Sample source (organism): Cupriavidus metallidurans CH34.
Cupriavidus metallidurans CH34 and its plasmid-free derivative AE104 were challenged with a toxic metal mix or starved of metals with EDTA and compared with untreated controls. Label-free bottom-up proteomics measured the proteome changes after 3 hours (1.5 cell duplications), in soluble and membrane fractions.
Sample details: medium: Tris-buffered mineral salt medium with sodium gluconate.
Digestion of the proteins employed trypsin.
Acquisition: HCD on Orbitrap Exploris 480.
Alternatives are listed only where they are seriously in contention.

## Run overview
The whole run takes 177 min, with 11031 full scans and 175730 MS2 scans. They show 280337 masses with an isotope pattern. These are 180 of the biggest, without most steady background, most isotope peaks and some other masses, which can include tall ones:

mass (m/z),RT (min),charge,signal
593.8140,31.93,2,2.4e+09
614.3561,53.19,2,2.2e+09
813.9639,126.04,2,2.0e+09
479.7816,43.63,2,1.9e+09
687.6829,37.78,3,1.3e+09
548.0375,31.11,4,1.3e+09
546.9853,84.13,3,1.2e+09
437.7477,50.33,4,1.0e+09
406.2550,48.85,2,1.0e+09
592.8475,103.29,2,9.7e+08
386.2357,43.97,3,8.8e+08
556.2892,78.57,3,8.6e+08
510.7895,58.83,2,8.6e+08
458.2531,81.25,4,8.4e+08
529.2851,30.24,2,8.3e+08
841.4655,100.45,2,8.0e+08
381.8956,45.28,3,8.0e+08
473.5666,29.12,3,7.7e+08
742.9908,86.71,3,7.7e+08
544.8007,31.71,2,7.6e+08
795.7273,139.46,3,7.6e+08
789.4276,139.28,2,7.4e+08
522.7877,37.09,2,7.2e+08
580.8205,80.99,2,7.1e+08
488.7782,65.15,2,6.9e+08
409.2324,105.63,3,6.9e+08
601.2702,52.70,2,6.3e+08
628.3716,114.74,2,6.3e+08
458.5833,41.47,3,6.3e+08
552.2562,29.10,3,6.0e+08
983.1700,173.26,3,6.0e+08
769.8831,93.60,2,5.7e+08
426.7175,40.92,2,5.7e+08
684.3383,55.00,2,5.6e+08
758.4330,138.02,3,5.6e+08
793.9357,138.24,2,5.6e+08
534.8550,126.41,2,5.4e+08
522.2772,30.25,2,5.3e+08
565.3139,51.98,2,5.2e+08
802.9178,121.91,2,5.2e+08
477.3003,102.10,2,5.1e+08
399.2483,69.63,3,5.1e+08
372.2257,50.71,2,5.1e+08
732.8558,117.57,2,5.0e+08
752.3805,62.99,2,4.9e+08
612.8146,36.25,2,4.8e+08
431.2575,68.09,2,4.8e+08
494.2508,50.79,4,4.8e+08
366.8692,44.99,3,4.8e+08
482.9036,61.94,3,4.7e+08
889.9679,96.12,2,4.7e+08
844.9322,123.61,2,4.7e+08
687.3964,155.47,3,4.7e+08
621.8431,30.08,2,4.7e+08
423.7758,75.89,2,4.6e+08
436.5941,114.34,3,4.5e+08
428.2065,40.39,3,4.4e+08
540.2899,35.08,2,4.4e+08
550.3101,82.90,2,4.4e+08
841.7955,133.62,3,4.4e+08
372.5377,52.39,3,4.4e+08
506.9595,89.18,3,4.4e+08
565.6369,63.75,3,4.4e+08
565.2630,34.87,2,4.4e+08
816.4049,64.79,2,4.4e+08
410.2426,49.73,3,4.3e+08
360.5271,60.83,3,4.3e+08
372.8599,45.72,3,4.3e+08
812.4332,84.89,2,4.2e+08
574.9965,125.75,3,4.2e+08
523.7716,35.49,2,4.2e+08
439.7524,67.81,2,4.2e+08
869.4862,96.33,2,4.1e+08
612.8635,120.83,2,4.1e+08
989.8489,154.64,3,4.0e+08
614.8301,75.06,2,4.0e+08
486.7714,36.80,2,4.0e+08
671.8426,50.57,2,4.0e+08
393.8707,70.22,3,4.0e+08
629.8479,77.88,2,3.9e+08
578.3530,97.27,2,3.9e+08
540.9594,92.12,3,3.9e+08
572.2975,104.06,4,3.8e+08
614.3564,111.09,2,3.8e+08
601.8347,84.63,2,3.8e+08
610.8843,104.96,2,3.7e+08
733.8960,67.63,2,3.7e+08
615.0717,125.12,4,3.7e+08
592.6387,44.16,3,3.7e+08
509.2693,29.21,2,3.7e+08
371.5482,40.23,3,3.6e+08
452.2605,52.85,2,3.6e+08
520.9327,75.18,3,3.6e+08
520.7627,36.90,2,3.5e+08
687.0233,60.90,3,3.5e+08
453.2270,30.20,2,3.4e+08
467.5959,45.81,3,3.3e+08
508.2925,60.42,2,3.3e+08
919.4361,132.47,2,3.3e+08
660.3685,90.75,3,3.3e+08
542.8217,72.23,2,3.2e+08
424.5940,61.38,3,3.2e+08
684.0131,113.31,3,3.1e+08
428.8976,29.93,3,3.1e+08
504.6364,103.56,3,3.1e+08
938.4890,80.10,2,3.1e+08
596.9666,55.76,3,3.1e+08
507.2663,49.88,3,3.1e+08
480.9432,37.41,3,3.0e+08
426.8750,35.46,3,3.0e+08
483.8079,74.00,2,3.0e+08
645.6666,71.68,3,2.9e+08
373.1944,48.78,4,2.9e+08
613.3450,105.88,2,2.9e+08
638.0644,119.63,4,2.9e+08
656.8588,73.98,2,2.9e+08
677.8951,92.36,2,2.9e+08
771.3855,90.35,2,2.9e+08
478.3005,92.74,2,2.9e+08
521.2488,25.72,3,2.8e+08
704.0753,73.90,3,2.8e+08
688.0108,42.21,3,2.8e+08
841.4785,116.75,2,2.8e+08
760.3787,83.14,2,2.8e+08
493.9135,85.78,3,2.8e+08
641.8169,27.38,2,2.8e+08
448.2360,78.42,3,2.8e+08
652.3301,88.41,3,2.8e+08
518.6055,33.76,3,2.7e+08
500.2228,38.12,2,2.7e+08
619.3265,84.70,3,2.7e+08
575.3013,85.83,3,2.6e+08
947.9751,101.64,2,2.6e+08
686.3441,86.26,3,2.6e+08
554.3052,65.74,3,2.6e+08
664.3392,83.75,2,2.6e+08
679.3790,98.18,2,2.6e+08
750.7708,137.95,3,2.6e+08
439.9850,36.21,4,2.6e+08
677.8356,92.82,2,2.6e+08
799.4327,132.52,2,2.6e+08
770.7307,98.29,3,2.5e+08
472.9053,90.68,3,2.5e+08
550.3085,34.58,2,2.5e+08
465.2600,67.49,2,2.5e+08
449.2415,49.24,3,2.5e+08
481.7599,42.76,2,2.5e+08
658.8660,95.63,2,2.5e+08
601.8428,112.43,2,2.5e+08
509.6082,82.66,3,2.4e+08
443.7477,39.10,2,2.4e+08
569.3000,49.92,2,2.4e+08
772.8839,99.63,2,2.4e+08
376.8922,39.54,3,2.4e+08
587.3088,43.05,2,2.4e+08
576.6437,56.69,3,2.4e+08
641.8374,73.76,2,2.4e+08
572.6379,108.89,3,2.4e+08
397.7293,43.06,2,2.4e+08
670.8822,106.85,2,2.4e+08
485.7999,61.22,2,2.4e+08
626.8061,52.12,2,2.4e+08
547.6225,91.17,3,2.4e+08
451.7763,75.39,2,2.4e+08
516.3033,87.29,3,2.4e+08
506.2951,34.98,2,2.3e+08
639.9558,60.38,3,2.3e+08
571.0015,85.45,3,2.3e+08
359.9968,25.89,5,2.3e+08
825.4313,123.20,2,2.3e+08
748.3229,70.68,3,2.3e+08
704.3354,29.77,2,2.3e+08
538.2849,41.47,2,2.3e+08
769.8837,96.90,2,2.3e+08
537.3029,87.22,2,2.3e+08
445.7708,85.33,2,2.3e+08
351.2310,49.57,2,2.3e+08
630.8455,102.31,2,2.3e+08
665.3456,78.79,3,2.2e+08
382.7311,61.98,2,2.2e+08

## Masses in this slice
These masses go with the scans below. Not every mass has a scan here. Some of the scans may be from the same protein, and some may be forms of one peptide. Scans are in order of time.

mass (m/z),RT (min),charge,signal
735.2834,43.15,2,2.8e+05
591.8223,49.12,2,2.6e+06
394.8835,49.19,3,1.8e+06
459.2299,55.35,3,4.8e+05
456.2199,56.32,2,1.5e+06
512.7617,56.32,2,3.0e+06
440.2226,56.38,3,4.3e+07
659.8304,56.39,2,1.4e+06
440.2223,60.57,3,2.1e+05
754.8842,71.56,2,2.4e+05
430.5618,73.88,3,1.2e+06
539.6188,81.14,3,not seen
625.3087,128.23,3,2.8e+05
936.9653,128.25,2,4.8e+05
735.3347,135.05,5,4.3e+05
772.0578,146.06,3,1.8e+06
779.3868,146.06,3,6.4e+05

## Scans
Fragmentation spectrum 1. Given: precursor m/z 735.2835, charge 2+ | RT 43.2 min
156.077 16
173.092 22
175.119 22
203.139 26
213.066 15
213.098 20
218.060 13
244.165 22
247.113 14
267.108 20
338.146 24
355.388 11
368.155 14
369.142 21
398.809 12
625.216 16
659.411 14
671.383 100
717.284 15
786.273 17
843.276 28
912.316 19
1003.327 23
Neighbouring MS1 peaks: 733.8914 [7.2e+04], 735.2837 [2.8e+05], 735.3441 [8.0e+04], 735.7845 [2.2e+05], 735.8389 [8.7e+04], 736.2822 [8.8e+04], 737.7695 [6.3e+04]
Explained peaks: 203.139 = y2 +AL | 267.108 = b2 +EH | 338.146 = b3 +A | 786.273 = b7 | 843.276 = b8 +G | 1003.327 = b9 +C(cam) | 625.216 = b11-H2O++
Shortlist:
1. EHAC(cam)GC(cam)AGC(cam)YTAL (0.99)
Protein: Dihydroorotase (pyrC, Q1LRD4)

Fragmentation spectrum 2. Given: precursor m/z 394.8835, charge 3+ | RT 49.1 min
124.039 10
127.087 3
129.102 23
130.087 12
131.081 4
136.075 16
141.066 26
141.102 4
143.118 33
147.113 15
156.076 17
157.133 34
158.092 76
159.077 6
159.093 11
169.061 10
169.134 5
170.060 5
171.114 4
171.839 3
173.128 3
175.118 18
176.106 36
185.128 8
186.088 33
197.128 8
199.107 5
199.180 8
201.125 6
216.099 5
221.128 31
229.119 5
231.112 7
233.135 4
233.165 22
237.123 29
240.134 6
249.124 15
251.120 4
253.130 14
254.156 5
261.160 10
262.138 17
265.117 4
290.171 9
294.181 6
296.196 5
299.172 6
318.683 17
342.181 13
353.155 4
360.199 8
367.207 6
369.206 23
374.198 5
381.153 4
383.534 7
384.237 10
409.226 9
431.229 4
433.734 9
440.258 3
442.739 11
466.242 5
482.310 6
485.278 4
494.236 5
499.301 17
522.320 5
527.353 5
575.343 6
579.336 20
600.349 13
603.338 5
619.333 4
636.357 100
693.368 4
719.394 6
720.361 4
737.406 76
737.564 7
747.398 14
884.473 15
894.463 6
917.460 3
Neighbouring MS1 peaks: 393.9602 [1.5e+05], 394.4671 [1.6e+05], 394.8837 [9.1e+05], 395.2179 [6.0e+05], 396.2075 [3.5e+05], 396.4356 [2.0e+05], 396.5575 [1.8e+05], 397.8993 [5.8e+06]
Explained peaks: 156.076 = y1 +H | 253.130 = y2 +P | 522.320 = y4 +IR | 579.336 = y5 +G | 290.171 = y5++ | 636.357 = y6 +G | 318.683 = y6++ | 737.406 = y7 +T | 369.206 = y7++ | 884.473 = y8 +F | 442.739 = y8++ | 186.088 = b2 +NA | 299.172 = b3 +I | 619.333 = y6-NH3 | 719.394 = y7-H2O | 360.199 = y7-H2O++ | 433.734 = y8-H2O++ | 169.061 = b2-NH3 | 158.092 = a2 | 131.081 = internal TG-CO | 141.066 = internal TG-H2O | 143.118 = internal GI-CO | 157.133 = internal AI-CO | 159.077 = internal TG | 171.114 = internal GI | 185.128 = internal AI | 216.099 = internal TGG | 221.128 = internal FT-CO | 231.112 = internal FT-H2O | 233.165 = internal IF-CO | 249.124 = internal FT | 261.160 = internal IF | 384.237 = internal GGIR | 159.093 = a2 M+1
Shortlist:
1. NAIFTGGIRPH (0.99)
Protein: Dihydroorotase (pyrC, Q1LRD4)

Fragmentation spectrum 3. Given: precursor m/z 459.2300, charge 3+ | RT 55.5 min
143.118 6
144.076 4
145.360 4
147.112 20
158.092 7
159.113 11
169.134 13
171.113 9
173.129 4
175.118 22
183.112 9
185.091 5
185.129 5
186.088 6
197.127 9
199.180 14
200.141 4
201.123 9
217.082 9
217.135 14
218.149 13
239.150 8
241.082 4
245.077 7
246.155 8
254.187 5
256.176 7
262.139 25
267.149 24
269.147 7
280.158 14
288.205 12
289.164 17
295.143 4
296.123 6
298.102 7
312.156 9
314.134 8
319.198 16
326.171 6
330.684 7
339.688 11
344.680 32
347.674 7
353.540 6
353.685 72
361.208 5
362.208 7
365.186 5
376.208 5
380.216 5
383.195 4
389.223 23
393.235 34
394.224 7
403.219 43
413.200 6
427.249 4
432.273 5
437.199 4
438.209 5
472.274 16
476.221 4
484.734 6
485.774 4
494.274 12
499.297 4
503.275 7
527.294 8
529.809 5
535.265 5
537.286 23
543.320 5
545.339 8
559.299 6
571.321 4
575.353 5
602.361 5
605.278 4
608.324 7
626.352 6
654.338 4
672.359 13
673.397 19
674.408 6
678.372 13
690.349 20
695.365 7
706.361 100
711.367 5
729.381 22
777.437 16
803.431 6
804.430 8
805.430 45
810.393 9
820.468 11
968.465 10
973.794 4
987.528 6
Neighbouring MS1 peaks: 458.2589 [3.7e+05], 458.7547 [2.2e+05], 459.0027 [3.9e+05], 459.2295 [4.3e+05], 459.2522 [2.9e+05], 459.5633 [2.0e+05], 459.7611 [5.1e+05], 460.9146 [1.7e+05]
Explained peaks: 175.118 = y1 +R | 246.155 = y2 +A | 537.286 = y4 +PH(cam) | 269.147 = y4++ | 608.324 = y5 +A | 695.365 = y6 +S | 810.393 = y7 +D | 968.465 = y9 +GT | 484.734 = y9++ | 295.143 = b2 +FF | 158.092 = y1-NH3 | 476.221 = y9-NH3++ | 267.149 = a2
Shortlist:
1. FFLGTDSAPH(cam)AR (0.40)
2. something unlisted (0.60)
Protein: Dihydroorotase (pyrC, Q1LRD4), if the peptide is right

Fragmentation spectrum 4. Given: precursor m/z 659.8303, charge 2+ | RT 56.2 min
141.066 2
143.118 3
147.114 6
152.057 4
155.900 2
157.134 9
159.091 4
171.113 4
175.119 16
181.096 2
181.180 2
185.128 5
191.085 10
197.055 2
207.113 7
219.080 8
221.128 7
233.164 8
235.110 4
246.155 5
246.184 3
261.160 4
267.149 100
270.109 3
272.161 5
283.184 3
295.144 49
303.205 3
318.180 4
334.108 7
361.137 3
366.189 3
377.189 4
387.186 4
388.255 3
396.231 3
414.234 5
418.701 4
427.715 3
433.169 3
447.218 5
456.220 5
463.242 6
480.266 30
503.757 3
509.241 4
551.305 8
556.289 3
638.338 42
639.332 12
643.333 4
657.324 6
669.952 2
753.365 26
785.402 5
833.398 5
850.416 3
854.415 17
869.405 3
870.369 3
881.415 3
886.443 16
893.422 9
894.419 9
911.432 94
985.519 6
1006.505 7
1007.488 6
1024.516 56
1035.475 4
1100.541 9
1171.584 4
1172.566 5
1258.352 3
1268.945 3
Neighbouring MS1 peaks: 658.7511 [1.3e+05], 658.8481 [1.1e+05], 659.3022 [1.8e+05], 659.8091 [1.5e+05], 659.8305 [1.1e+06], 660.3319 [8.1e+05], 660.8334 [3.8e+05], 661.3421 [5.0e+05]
Explained peaks: 175.119 = y1 +R | 246.155 = y2 +A | 480.266 = y4 +PH | 551.305 = y5 +A | 638.338 = y6 +S | 753.365 = y7 +D | 377.189 = y7++ | 854.415 = y8 +T | 911.432 = y9 +G | 456.220 = y9++ | 1024.516 = y10 +L | 1171.584 = y11 +F | 295.144 = b2 +FF | 366.189 = y3-NH3 | 463.242 = y4-NH3 | 418.701 = y8-H2O++ | 893.422 = y9-H2O | 447.218 = y9-H2O++ | 1006.505 = y10-H2O | 1007.488 = y10-NH3 | 503.757 = y10-H2O++ | 267.149 = a2 | 143.118 = internal LG-CO | 171.113 = internal LG | 233.164 = internal FL-CO | 261.160 = internal FL | 272.161 = internal LGT | 318.180 = internal FLG | 361.137 = internal GTDS | 387.186 = internal LGTD | 894.419 = y9-H2O M+1
Shortlist:
1. FFLGTDSAPHAR (0.99)
Protein: Dihydroorotase (pyrC, Q1LRD4)

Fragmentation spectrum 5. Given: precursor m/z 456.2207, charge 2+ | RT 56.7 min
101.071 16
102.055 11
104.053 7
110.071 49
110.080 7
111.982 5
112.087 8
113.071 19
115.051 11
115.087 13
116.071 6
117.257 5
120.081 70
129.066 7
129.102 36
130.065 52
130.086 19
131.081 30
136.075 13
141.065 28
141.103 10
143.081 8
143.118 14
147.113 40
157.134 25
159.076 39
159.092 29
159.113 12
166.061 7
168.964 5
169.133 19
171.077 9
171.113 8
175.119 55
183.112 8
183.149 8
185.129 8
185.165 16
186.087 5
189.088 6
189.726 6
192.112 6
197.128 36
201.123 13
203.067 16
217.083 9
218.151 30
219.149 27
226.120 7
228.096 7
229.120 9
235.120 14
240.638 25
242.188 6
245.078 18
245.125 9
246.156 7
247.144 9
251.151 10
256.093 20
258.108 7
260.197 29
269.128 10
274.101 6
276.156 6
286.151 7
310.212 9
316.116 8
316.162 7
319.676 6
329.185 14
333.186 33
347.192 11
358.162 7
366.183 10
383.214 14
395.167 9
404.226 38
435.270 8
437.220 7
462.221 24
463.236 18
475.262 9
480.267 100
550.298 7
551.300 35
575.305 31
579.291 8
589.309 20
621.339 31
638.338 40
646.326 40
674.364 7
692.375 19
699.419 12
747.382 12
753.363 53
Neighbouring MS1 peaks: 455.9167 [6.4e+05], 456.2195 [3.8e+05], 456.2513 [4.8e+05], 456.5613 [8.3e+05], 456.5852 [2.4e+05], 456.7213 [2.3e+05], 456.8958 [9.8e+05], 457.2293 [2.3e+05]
Against scan 4, the neutral mass is about 407.22 Da lighter. Recurring here: scan 4's y1, y2, y4, y5, y6 and y7.
Explained peaks: 175.119 = y1 +R | 246.156 = y2 +A | 383.214 = y3 +H | 480.267 = y4 +P | 240.638 = y4++ | 551.300 = y5 +A | 276.156 = y5++ | 638.338 = y6 +S | 319.676 = y6++ | 753.363 = y7 +D | 159.076 = b2 +GT | 274.101 = b3 +D | 366.183 = y3-NH3 | 463.236 = y4-NH3 | 141.065 = b2-H2O | 256.093 = b3-H2O | 131.081 = a2 | 110.071 = H immonium | 112.087 = R-NH3 immonium
Shortlist:
1. GTDSAPHAR (0.99)
Protein: Dihydroorotase (pyrC, Q1LRD4)

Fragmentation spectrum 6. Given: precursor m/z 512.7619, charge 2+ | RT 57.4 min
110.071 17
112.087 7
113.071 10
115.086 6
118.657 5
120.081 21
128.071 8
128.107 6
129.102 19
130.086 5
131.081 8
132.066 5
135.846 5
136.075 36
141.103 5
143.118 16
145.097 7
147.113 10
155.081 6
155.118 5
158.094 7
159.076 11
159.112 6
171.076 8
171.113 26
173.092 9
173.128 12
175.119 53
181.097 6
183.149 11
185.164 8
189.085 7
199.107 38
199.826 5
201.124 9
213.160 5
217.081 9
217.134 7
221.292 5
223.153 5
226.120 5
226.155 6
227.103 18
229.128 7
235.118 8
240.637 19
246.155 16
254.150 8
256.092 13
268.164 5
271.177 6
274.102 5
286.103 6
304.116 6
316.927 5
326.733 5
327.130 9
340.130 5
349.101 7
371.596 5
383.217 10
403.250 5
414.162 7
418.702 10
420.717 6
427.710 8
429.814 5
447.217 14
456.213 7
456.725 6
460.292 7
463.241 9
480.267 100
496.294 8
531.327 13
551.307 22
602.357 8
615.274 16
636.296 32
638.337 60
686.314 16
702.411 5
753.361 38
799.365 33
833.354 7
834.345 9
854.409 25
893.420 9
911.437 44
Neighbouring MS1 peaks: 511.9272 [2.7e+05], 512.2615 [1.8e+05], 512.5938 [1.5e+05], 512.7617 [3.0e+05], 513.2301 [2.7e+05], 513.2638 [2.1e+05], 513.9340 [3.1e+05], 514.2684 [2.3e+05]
Compared with scan 5, the neutral mass is about 113.08 Da heavier. The two peak together, so the shorter may have broken off the longer in the ion source. The peaks in common include that scan's y1, y2, y3, y4, y5, y6 and y7.
Explained peaks: 175.119 = y1 +R | 246.155 = y2 +A | 383.217 = y3 +H | 480.267 = y4 +P | 551.307 = y5 +A | 638.337 = y6 +S | 753.361 = y7 +D | 854.409 = y8 +T | 427.710 = y8++ | 911.437 = y9 +G | 456.213 = y9++ | 171.113 = b2 +LG | 158.094 = y1-NH3 | 229.128 = y2-NH3 | 463.241 = y4-NH3 | 418.702 = y8-H2O++ | 893.420 = y9-H2O | 447.217 = y9-H2O++ | 254.150 = b3-H2O | 143.118 = a2 | 131.081 = internal GT-CO | 159.076 = internal GT | 189.085 = internal TD-CO | 217.081 = internal TD | 235.118 = internal PH | 256.092 = internal GTD-H2O | 274.102 = internal GTD | 286.103 = internal TDS-H2O | 304.116 = internal TDS | 110.071 = H immonium | 112.087 = R-NH3 immonium
Shortlist:
1. LGTDSAPHAR (0.99)
Protein: Dihydroorotase (pyrC, Q1LRD4)

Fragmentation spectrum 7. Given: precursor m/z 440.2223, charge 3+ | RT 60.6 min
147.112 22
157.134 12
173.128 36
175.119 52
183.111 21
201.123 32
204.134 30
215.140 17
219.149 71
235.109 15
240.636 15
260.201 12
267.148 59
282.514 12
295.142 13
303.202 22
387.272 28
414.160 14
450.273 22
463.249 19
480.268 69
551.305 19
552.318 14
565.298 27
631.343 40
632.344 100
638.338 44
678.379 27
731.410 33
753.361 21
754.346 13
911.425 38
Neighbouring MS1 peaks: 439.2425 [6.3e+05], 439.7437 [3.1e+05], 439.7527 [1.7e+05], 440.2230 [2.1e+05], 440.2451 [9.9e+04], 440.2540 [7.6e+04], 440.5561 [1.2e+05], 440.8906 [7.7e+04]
The same neutral mass as scan 4, in a different charge state, but 4 min later. Recurring here: scan 4's b2, y1, y4, y5, y6, y7 and y9.
Explained peaks: 175.119 = y1 +R | 480.268 = y4 +PHA | 240.636 = y4++ | 551.305 = y5 +A | 638.338 = y6 +S | 753.361 = y7 +D | 911.425 = y9 +GT | 295.142 = b2 +FF | 463.249 = y4-NH3 | 267.148 = a2
Shortlist:
1. FFLGTDSAPHAR (0.99)
Protein: Dihydroorotase (pyrC, Q1LRD4)

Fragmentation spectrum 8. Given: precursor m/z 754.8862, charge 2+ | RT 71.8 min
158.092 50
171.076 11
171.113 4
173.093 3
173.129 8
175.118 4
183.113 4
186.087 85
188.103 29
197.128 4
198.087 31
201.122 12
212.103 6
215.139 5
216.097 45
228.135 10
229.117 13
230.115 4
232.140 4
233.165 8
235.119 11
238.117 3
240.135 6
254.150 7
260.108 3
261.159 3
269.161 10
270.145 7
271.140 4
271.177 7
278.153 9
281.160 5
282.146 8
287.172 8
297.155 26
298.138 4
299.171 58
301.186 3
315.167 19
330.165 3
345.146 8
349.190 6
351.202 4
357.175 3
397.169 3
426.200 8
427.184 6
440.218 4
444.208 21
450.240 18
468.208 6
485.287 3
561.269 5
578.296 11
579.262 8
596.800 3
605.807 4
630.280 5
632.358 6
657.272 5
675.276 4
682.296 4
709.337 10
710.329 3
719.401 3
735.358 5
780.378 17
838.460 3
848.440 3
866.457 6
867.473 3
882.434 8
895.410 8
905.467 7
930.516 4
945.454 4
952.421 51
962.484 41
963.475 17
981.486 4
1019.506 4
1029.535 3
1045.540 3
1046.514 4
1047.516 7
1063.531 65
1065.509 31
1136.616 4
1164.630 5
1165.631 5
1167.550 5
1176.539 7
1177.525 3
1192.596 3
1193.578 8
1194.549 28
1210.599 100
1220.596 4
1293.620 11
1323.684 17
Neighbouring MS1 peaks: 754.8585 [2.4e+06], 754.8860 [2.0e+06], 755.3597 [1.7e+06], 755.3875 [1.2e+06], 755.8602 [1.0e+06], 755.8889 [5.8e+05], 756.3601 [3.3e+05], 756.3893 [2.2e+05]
Against scan 2, the neutral mass is about 326.13 Da heavier. The peaks in common include scan 2's b2 and b3. Moved by the same mass: that scan's y2 to 579.262 (y4 here), y4 to 848.440 (y6 here), y5 to 905.467 (y7 here), y6 to 962.484 (y8 here), y7 to 1063.531 (y9 here).
Explained peaks: 345.146 = y2 +YY | 579.262 = y4 +PH | 735.358 = y5 +R | 848.440 = y6 +I | 905.467 = y7 +G | 962.484 = y8 +G | 1063.531 = y9 +T | 1210.599 = y10 +F | 605.807 = y10++ | 1323.684 = y11 +I | 186.087 = b2 +NA | 299.171 = b3 +I | 930.516 = b9 | 1164.630 = b11 +PH | 945.454 = y8-NH3 | 1046.514 = y9-NH3 | 1192.596 = y10-H2O | 1193.578 = y10-NH3 | 596.800 = y10-H2O++ | 281.160 = b3-H2O | 282.146 = b3-NH3 | 158.092 = a2 | 271.177 = a3 | 171.113 = internal GI | 198.087 = internal TGG-H2O | 216.097 = internal TGG | 228.135 = internal GGI | 233.165 = internal IF-CO | 235.119 = internal PH | 261.159 = internal IF | 1165.631 = b11 M+1
Shortlist:
1. NAIFTGGIRPHYY (0.99)
Protein: Dihydroorotase (pyrC, Q1LRD4)

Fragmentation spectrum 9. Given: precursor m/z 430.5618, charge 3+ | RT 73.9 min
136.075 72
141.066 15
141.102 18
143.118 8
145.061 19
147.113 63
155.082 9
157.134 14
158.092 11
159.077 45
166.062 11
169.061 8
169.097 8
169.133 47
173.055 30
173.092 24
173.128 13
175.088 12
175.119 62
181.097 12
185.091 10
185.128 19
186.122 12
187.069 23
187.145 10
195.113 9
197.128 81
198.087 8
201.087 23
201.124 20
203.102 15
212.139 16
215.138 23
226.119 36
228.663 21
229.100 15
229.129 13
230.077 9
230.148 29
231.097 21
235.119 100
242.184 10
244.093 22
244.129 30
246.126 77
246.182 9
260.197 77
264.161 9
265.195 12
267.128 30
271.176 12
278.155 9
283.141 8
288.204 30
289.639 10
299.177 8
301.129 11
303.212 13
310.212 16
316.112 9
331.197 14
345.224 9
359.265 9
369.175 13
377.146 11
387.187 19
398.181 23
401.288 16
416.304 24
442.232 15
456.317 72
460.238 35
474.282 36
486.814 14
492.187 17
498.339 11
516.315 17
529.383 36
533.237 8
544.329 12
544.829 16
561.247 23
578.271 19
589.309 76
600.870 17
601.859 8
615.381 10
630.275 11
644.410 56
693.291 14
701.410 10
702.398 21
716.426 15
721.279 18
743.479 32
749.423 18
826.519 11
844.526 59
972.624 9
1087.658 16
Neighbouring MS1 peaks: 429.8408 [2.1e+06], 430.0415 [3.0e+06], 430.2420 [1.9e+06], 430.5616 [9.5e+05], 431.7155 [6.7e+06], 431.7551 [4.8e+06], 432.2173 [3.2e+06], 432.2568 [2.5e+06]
Explained peaks: 147.113 = y1 +K | 260.197 = y2 +L | 359.265 = y3 +V | 456.317 = y4 +P | 228.663 = y4++ | 235.119 = b2 +PH | 398.181 = b3 +Y | 561.247 = b4 +Y | 721.279 = b5 +C(cam) | 242.184 = y2-H2O | 310.212 = internal LPV | 136.075 = Y immonium
Shortlist:
1. PHYYC(cam)LPVLK (0.99)
Protein: Dihydroorotase (pyrC, Q1LRD4)

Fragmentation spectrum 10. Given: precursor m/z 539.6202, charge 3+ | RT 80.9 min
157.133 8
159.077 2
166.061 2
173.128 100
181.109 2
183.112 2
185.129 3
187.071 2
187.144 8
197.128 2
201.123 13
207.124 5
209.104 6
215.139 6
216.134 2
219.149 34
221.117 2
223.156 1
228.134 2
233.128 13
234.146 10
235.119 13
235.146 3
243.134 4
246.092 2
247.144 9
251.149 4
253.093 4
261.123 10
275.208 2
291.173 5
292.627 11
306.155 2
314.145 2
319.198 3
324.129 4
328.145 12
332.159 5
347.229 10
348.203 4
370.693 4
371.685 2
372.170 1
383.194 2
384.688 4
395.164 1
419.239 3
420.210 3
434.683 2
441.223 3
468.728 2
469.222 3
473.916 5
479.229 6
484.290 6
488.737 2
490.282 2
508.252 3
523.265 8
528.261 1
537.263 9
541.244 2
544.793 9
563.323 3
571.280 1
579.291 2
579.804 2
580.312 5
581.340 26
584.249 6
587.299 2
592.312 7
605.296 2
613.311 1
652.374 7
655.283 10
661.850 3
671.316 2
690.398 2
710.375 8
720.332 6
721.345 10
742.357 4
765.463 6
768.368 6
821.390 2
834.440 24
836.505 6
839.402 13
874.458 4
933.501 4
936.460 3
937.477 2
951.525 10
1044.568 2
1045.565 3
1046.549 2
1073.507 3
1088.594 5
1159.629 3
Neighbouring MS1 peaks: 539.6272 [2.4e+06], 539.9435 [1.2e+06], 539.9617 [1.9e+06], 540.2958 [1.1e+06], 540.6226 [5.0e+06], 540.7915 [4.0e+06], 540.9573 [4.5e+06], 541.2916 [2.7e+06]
Explained peaks: none
Shortlist: unassigned

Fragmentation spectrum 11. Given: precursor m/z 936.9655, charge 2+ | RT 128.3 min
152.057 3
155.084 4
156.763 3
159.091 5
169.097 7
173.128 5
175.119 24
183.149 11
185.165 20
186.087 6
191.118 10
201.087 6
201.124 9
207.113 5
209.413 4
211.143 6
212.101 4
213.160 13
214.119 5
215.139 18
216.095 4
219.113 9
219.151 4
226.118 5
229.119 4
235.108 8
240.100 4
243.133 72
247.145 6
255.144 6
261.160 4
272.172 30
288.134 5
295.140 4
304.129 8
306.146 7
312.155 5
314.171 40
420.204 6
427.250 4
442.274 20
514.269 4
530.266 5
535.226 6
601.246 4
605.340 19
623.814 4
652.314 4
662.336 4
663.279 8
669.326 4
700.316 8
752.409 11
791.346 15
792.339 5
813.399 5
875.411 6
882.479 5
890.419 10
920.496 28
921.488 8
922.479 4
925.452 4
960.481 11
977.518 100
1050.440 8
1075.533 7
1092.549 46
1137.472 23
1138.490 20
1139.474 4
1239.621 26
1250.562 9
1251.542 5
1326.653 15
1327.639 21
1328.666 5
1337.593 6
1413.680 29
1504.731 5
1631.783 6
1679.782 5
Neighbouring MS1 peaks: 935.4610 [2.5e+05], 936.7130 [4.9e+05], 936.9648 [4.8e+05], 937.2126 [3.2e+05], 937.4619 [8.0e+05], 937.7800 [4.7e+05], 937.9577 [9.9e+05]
Explained peaks: 175.119 = y1 +R | 272.172 = y2 +P | 442.274 = y4 +GL | 605.340 = y5 +Y | 752.409 = y6 +F | 920.496 = y8 +PA | 977.518 = y9 +G | 243.133 = b2 +LE | 314.171 = b3 +A | 255.144 = y2-NH3 | 530.266 = b5-H2O | 215.139 = a2 | 169.097 = internal PA | 183.149 = internal LP-CO | 191.118 = internal AF-CO | 201.087 = internal EA | 207.113 = internal FS-CO | 211.143 = internal LP | 219.113 = internal AF | 226.118 = internal GPA | 235.108 = internal FS | 288.134 = internal AFS-H2O | 306.146 = internal AFS
Shortlist:
1. LEAFSSFNGPAFYGLPR (0.99)
Protein: Dihydroorotase (pyrC, Q1LRD4)
Likely interfering peptide: VIADEGDIFVAGGVESISC(cam)VQQDMNR (3+), giving 213.160 = b2 | 420.204 = y3 | 535.226 = y4 | 700.316 = b7 | 791.346 = y6 | 813.399 = b8 | 890.419 = y7 | 1050.440 = y8 | 1137.472 = y9 | 1250.562 = y10 | 1337.593 = y11

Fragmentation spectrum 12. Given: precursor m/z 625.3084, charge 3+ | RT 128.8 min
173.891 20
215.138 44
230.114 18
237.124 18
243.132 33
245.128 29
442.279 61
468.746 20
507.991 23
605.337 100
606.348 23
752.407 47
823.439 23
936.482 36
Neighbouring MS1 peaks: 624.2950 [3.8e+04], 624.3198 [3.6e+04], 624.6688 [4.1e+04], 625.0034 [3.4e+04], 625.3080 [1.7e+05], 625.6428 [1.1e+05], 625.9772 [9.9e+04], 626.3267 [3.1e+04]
Relative to scan 11, this peptide measures about 0.99 Da heavier. Shared peaks include that scan's b2, y4, y5 and y6.
Explained peaks: 442.279 = y4 | 605.337 = y5 +Y | 752.407 = y6 +F | 823.439 = y7 +A | 243.132 = b2 +LE | 215.138 = a2
Shortlist:
1. LEAFSSFN(deam)GPAFYGLPR (0.90)
Protein: Dihydroorotase (pyrC, Q1LRD4)

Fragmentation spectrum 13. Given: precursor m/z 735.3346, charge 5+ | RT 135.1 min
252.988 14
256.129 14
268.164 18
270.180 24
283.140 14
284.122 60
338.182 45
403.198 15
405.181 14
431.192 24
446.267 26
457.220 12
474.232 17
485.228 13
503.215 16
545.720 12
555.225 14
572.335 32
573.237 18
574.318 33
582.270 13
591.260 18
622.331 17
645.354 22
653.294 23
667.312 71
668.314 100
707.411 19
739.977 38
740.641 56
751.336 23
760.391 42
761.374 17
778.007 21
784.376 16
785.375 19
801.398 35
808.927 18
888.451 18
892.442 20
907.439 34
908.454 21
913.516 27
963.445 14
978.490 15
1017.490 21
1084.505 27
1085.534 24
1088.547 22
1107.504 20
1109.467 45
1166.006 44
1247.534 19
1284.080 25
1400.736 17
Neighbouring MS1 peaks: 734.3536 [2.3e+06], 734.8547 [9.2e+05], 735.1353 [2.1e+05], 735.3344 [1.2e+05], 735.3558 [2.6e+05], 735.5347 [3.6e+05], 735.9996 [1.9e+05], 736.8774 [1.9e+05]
Explained peaks: 446.267 = y4 | 574.318 = y6 +AG | 645.354 = y7 +A | 760.391 = y8 +D | 907.439 = y9 +F | 978.490 = y10 +A | 653.294 = b18+++ | 1109.467 = b20++ +ME | 739.977 = b20+++ | 1166.006 = b21++ +L | 1247.534 = b22++ +Y
Shortlist:
1. GLKEHAC(cam)GC(cam)AGC(cam)YTALHAMELYAEAFDAAGALDK via the M+1 peak (0.90)
Protein: Dihydroorotase (pyrC, Q1LRD4)

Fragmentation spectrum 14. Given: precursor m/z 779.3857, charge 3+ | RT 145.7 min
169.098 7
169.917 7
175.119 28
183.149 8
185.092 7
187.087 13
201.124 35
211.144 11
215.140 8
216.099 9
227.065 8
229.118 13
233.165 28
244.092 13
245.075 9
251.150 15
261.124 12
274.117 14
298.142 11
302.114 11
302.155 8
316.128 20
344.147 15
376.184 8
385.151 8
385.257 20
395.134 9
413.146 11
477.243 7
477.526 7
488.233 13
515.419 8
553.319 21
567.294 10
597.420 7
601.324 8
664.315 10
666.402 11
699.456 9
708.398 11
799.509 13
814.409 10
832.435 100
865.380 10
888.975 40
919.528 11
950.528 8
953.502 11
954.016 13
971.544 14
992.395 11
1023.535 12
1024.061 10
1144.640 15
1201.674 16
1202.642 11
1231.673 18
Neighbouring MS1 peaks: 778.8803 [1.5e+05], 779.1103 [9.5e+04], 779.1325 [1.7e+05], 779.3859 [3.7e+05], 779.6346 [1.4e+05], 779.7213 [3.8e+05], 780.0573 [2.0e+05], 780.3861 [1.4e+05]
Explained peaks: 175.119 = y1 +R | 385.257 = y3 +PL | 597.420 = y5 +LV | 799.509 = y7 +TT | 971.544 = y9 +GD | 1231.673 = y11 +PY | 832.435 = y15++ | 888.975 = y16++ +L | 953.502 = y17++ +E | 245.075 = b2 +ED | 992.395 = b8 | 227.065 = b2-H2O | 413.146 = b3-H2O
Shortlist:
1. EDWELPAELPYGDTTLVPLR, carrying a sodium ion in place of a proton (+21.982 Da) at an undetermined site (0.90)
Protein: Dihydroorotase (pyrC, Q1LRD4)

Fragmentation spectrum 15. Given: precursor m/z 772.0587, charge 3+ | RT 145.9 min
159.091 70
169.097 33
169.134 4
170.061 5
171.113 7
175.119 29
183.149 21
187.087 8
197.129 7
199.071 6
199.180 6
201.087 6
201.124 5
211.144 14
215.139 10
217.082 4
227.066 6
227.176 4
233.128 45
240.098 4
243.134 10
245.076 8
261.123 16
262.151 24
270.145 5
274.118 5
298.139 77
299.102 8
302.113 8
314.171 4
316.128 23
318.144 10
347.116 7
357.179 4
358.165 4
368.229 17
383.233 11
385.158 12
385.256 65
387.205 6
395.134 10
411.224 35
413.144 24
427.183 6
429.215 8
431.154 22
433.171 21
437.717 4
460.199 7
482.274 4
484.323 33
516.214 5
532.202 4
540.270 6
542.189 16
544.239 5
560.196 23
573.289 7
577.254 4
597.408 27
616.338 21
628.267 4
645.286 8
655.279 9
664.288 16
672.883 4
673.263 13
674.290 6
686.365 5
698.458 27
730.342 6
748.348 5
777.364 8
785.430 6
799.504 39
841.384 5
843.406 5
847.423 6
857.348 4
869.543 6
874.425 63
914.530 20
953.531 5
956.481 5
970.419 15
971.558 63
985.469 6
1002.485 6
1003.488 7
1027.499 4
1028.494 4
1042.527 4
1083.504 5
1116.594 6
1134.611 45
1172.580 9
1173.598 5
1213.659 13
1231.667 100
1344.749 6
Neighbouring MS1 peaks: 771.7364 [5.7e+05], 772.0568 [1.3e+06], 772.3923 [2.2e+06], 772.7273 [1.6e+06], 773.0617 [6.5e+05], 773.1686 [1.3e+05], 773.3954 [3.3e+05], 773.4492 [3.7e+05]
Compared with scan 14, this peptide measures about 21.98 Da lighter. Shared peaks include that scan's b2, y1, y3, y5, y7, y9 and y11. Shifted by that mass: that scan's b8 to 970.419.
Explained peaks: 175.119 = y1 +R | 385.256 = y3 +PL | 484.323 = y4 +V | 597.408 = y5 +L | 698.458 = y6 +T | 799.504 = y7 +T | 914.530 = y8 +D | 971.558 = y9 +G | 1134.611 = y10 +Y | 1231.667 = y11 +P | 616.338 = y11++ | 1344.749 = y12 +L | 672.883 = y12++ | 245.076 = b2 +ED | 431.154 = b3 +W | 560.196 = b4 +E | 841.384 = b7 +LPA | 970.419 = b8 +E | 1083.504 = b9 +L | 368.229 = y3-NH3 | 953.531 = y9-H2O | 1116.594 = y10-H2O | 1213.659 = y11-H2O | 227.066 = b2-H2O | 413.144 = b3-H2O | 542.189 = b4-H2O | 655.279 = b5-H2O | 217.082 = a2 | 532.202 = a4 | 169.097 = internal PA | 169.134 = internal VP-CO | 183.149 = internal LP-CO | 197.129 = internal VP | 201.087 = internal AE | 211.144 = internal LP | 215.139 = internal TL | 233.128 = internal PY-CO | 243.134 = internal EL | 261.123 = internal PY | 274.118 = internal DW-CO | 298.139 = internal PAE | 302.113 = internal DW | 314.171 = internal AEL | 316.128 = internal WE | 318.144 = internal PYG | 411.224 = internal ELPA | 429.215 = internal WEL | 433.171 = internal PYGD | 544.239 = internal DWEL | 159.091 = W immonium
Shortlist:
1. EDWELPAELPYGDTTLVPLR (0.99)
Protein: Dihydroorotase (pyrC, Q1LRD4)
Likely interfering peptide: LLC(cam)WIVEQVGLQPLSAEDSR (3+), giving 227.176 = b2 | 262.151 = y2 | 387.205 = b3 | 573.289 = b4 | 577.254 = y5 | 664.288 = y6 | 686.365 = b5 | 874.425 = y8 | 1002.485 = y9

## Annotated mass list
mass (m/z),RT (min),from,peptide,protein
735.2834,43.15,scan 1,EHAC(cam)GC(cam)AGC(cam)YTAL,pyrC
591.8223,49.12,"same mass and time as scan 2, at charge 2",NAIFTGGIRPH,pyrC
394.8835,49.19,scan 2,NAIFTGGIRPH,pyrC
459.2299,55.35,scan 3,FFLGTDSAPH(cam)AR (only a guess),"pyrC, if the peptide is right"
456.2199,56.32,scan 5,GTDSAPHAR,pyrC
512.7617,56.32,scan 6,LGTDSAPHAR,pyrC
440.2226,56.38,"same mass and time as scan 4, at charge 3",FFLGTDSAPHAR,pyrC
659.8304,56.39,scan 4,FFLGTDSAPHAR,pyrC
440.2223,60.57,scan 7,FFLGTDSAPHAR,pyrC
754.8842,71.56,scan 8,NAIFTGGIRPHYY,pyrC
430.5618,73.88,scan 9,PHYYC(cam)LPVLK,pyrC
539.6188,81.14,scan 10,unassigned,-
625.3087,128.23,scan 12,LEAFSSFN(deam)GPAFYGLPR,pyrC
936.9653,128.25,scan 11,LEAFSSFNGPAFYGLPR,pyrC
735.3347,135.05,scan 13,GLKEHAC(cam)GC(cam)AGC(cam)YTALHAMELYAEAFDAAGALDK via the M+1 peak,pyrC
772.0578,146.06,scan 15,EDWELPAELPYGDTTLVPLR,pyrC
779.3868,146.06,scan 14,"EDWELPAELPYGDTTLVPLR and a sodium ion in place of a proton (+21.982 Da), position not fixed by the fragments",pyrC

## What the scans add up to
- Scans 1, 2, 4, 5, 6, 7, 8, 9, 11, 12, 13, 14 and 15: 10 peptides of Dihydroorotase (pyrC, Q1LRD4). These scans cover residues 206-224, 243-305 and 315-334 of its 344 residues. Scan 3 may belong here too.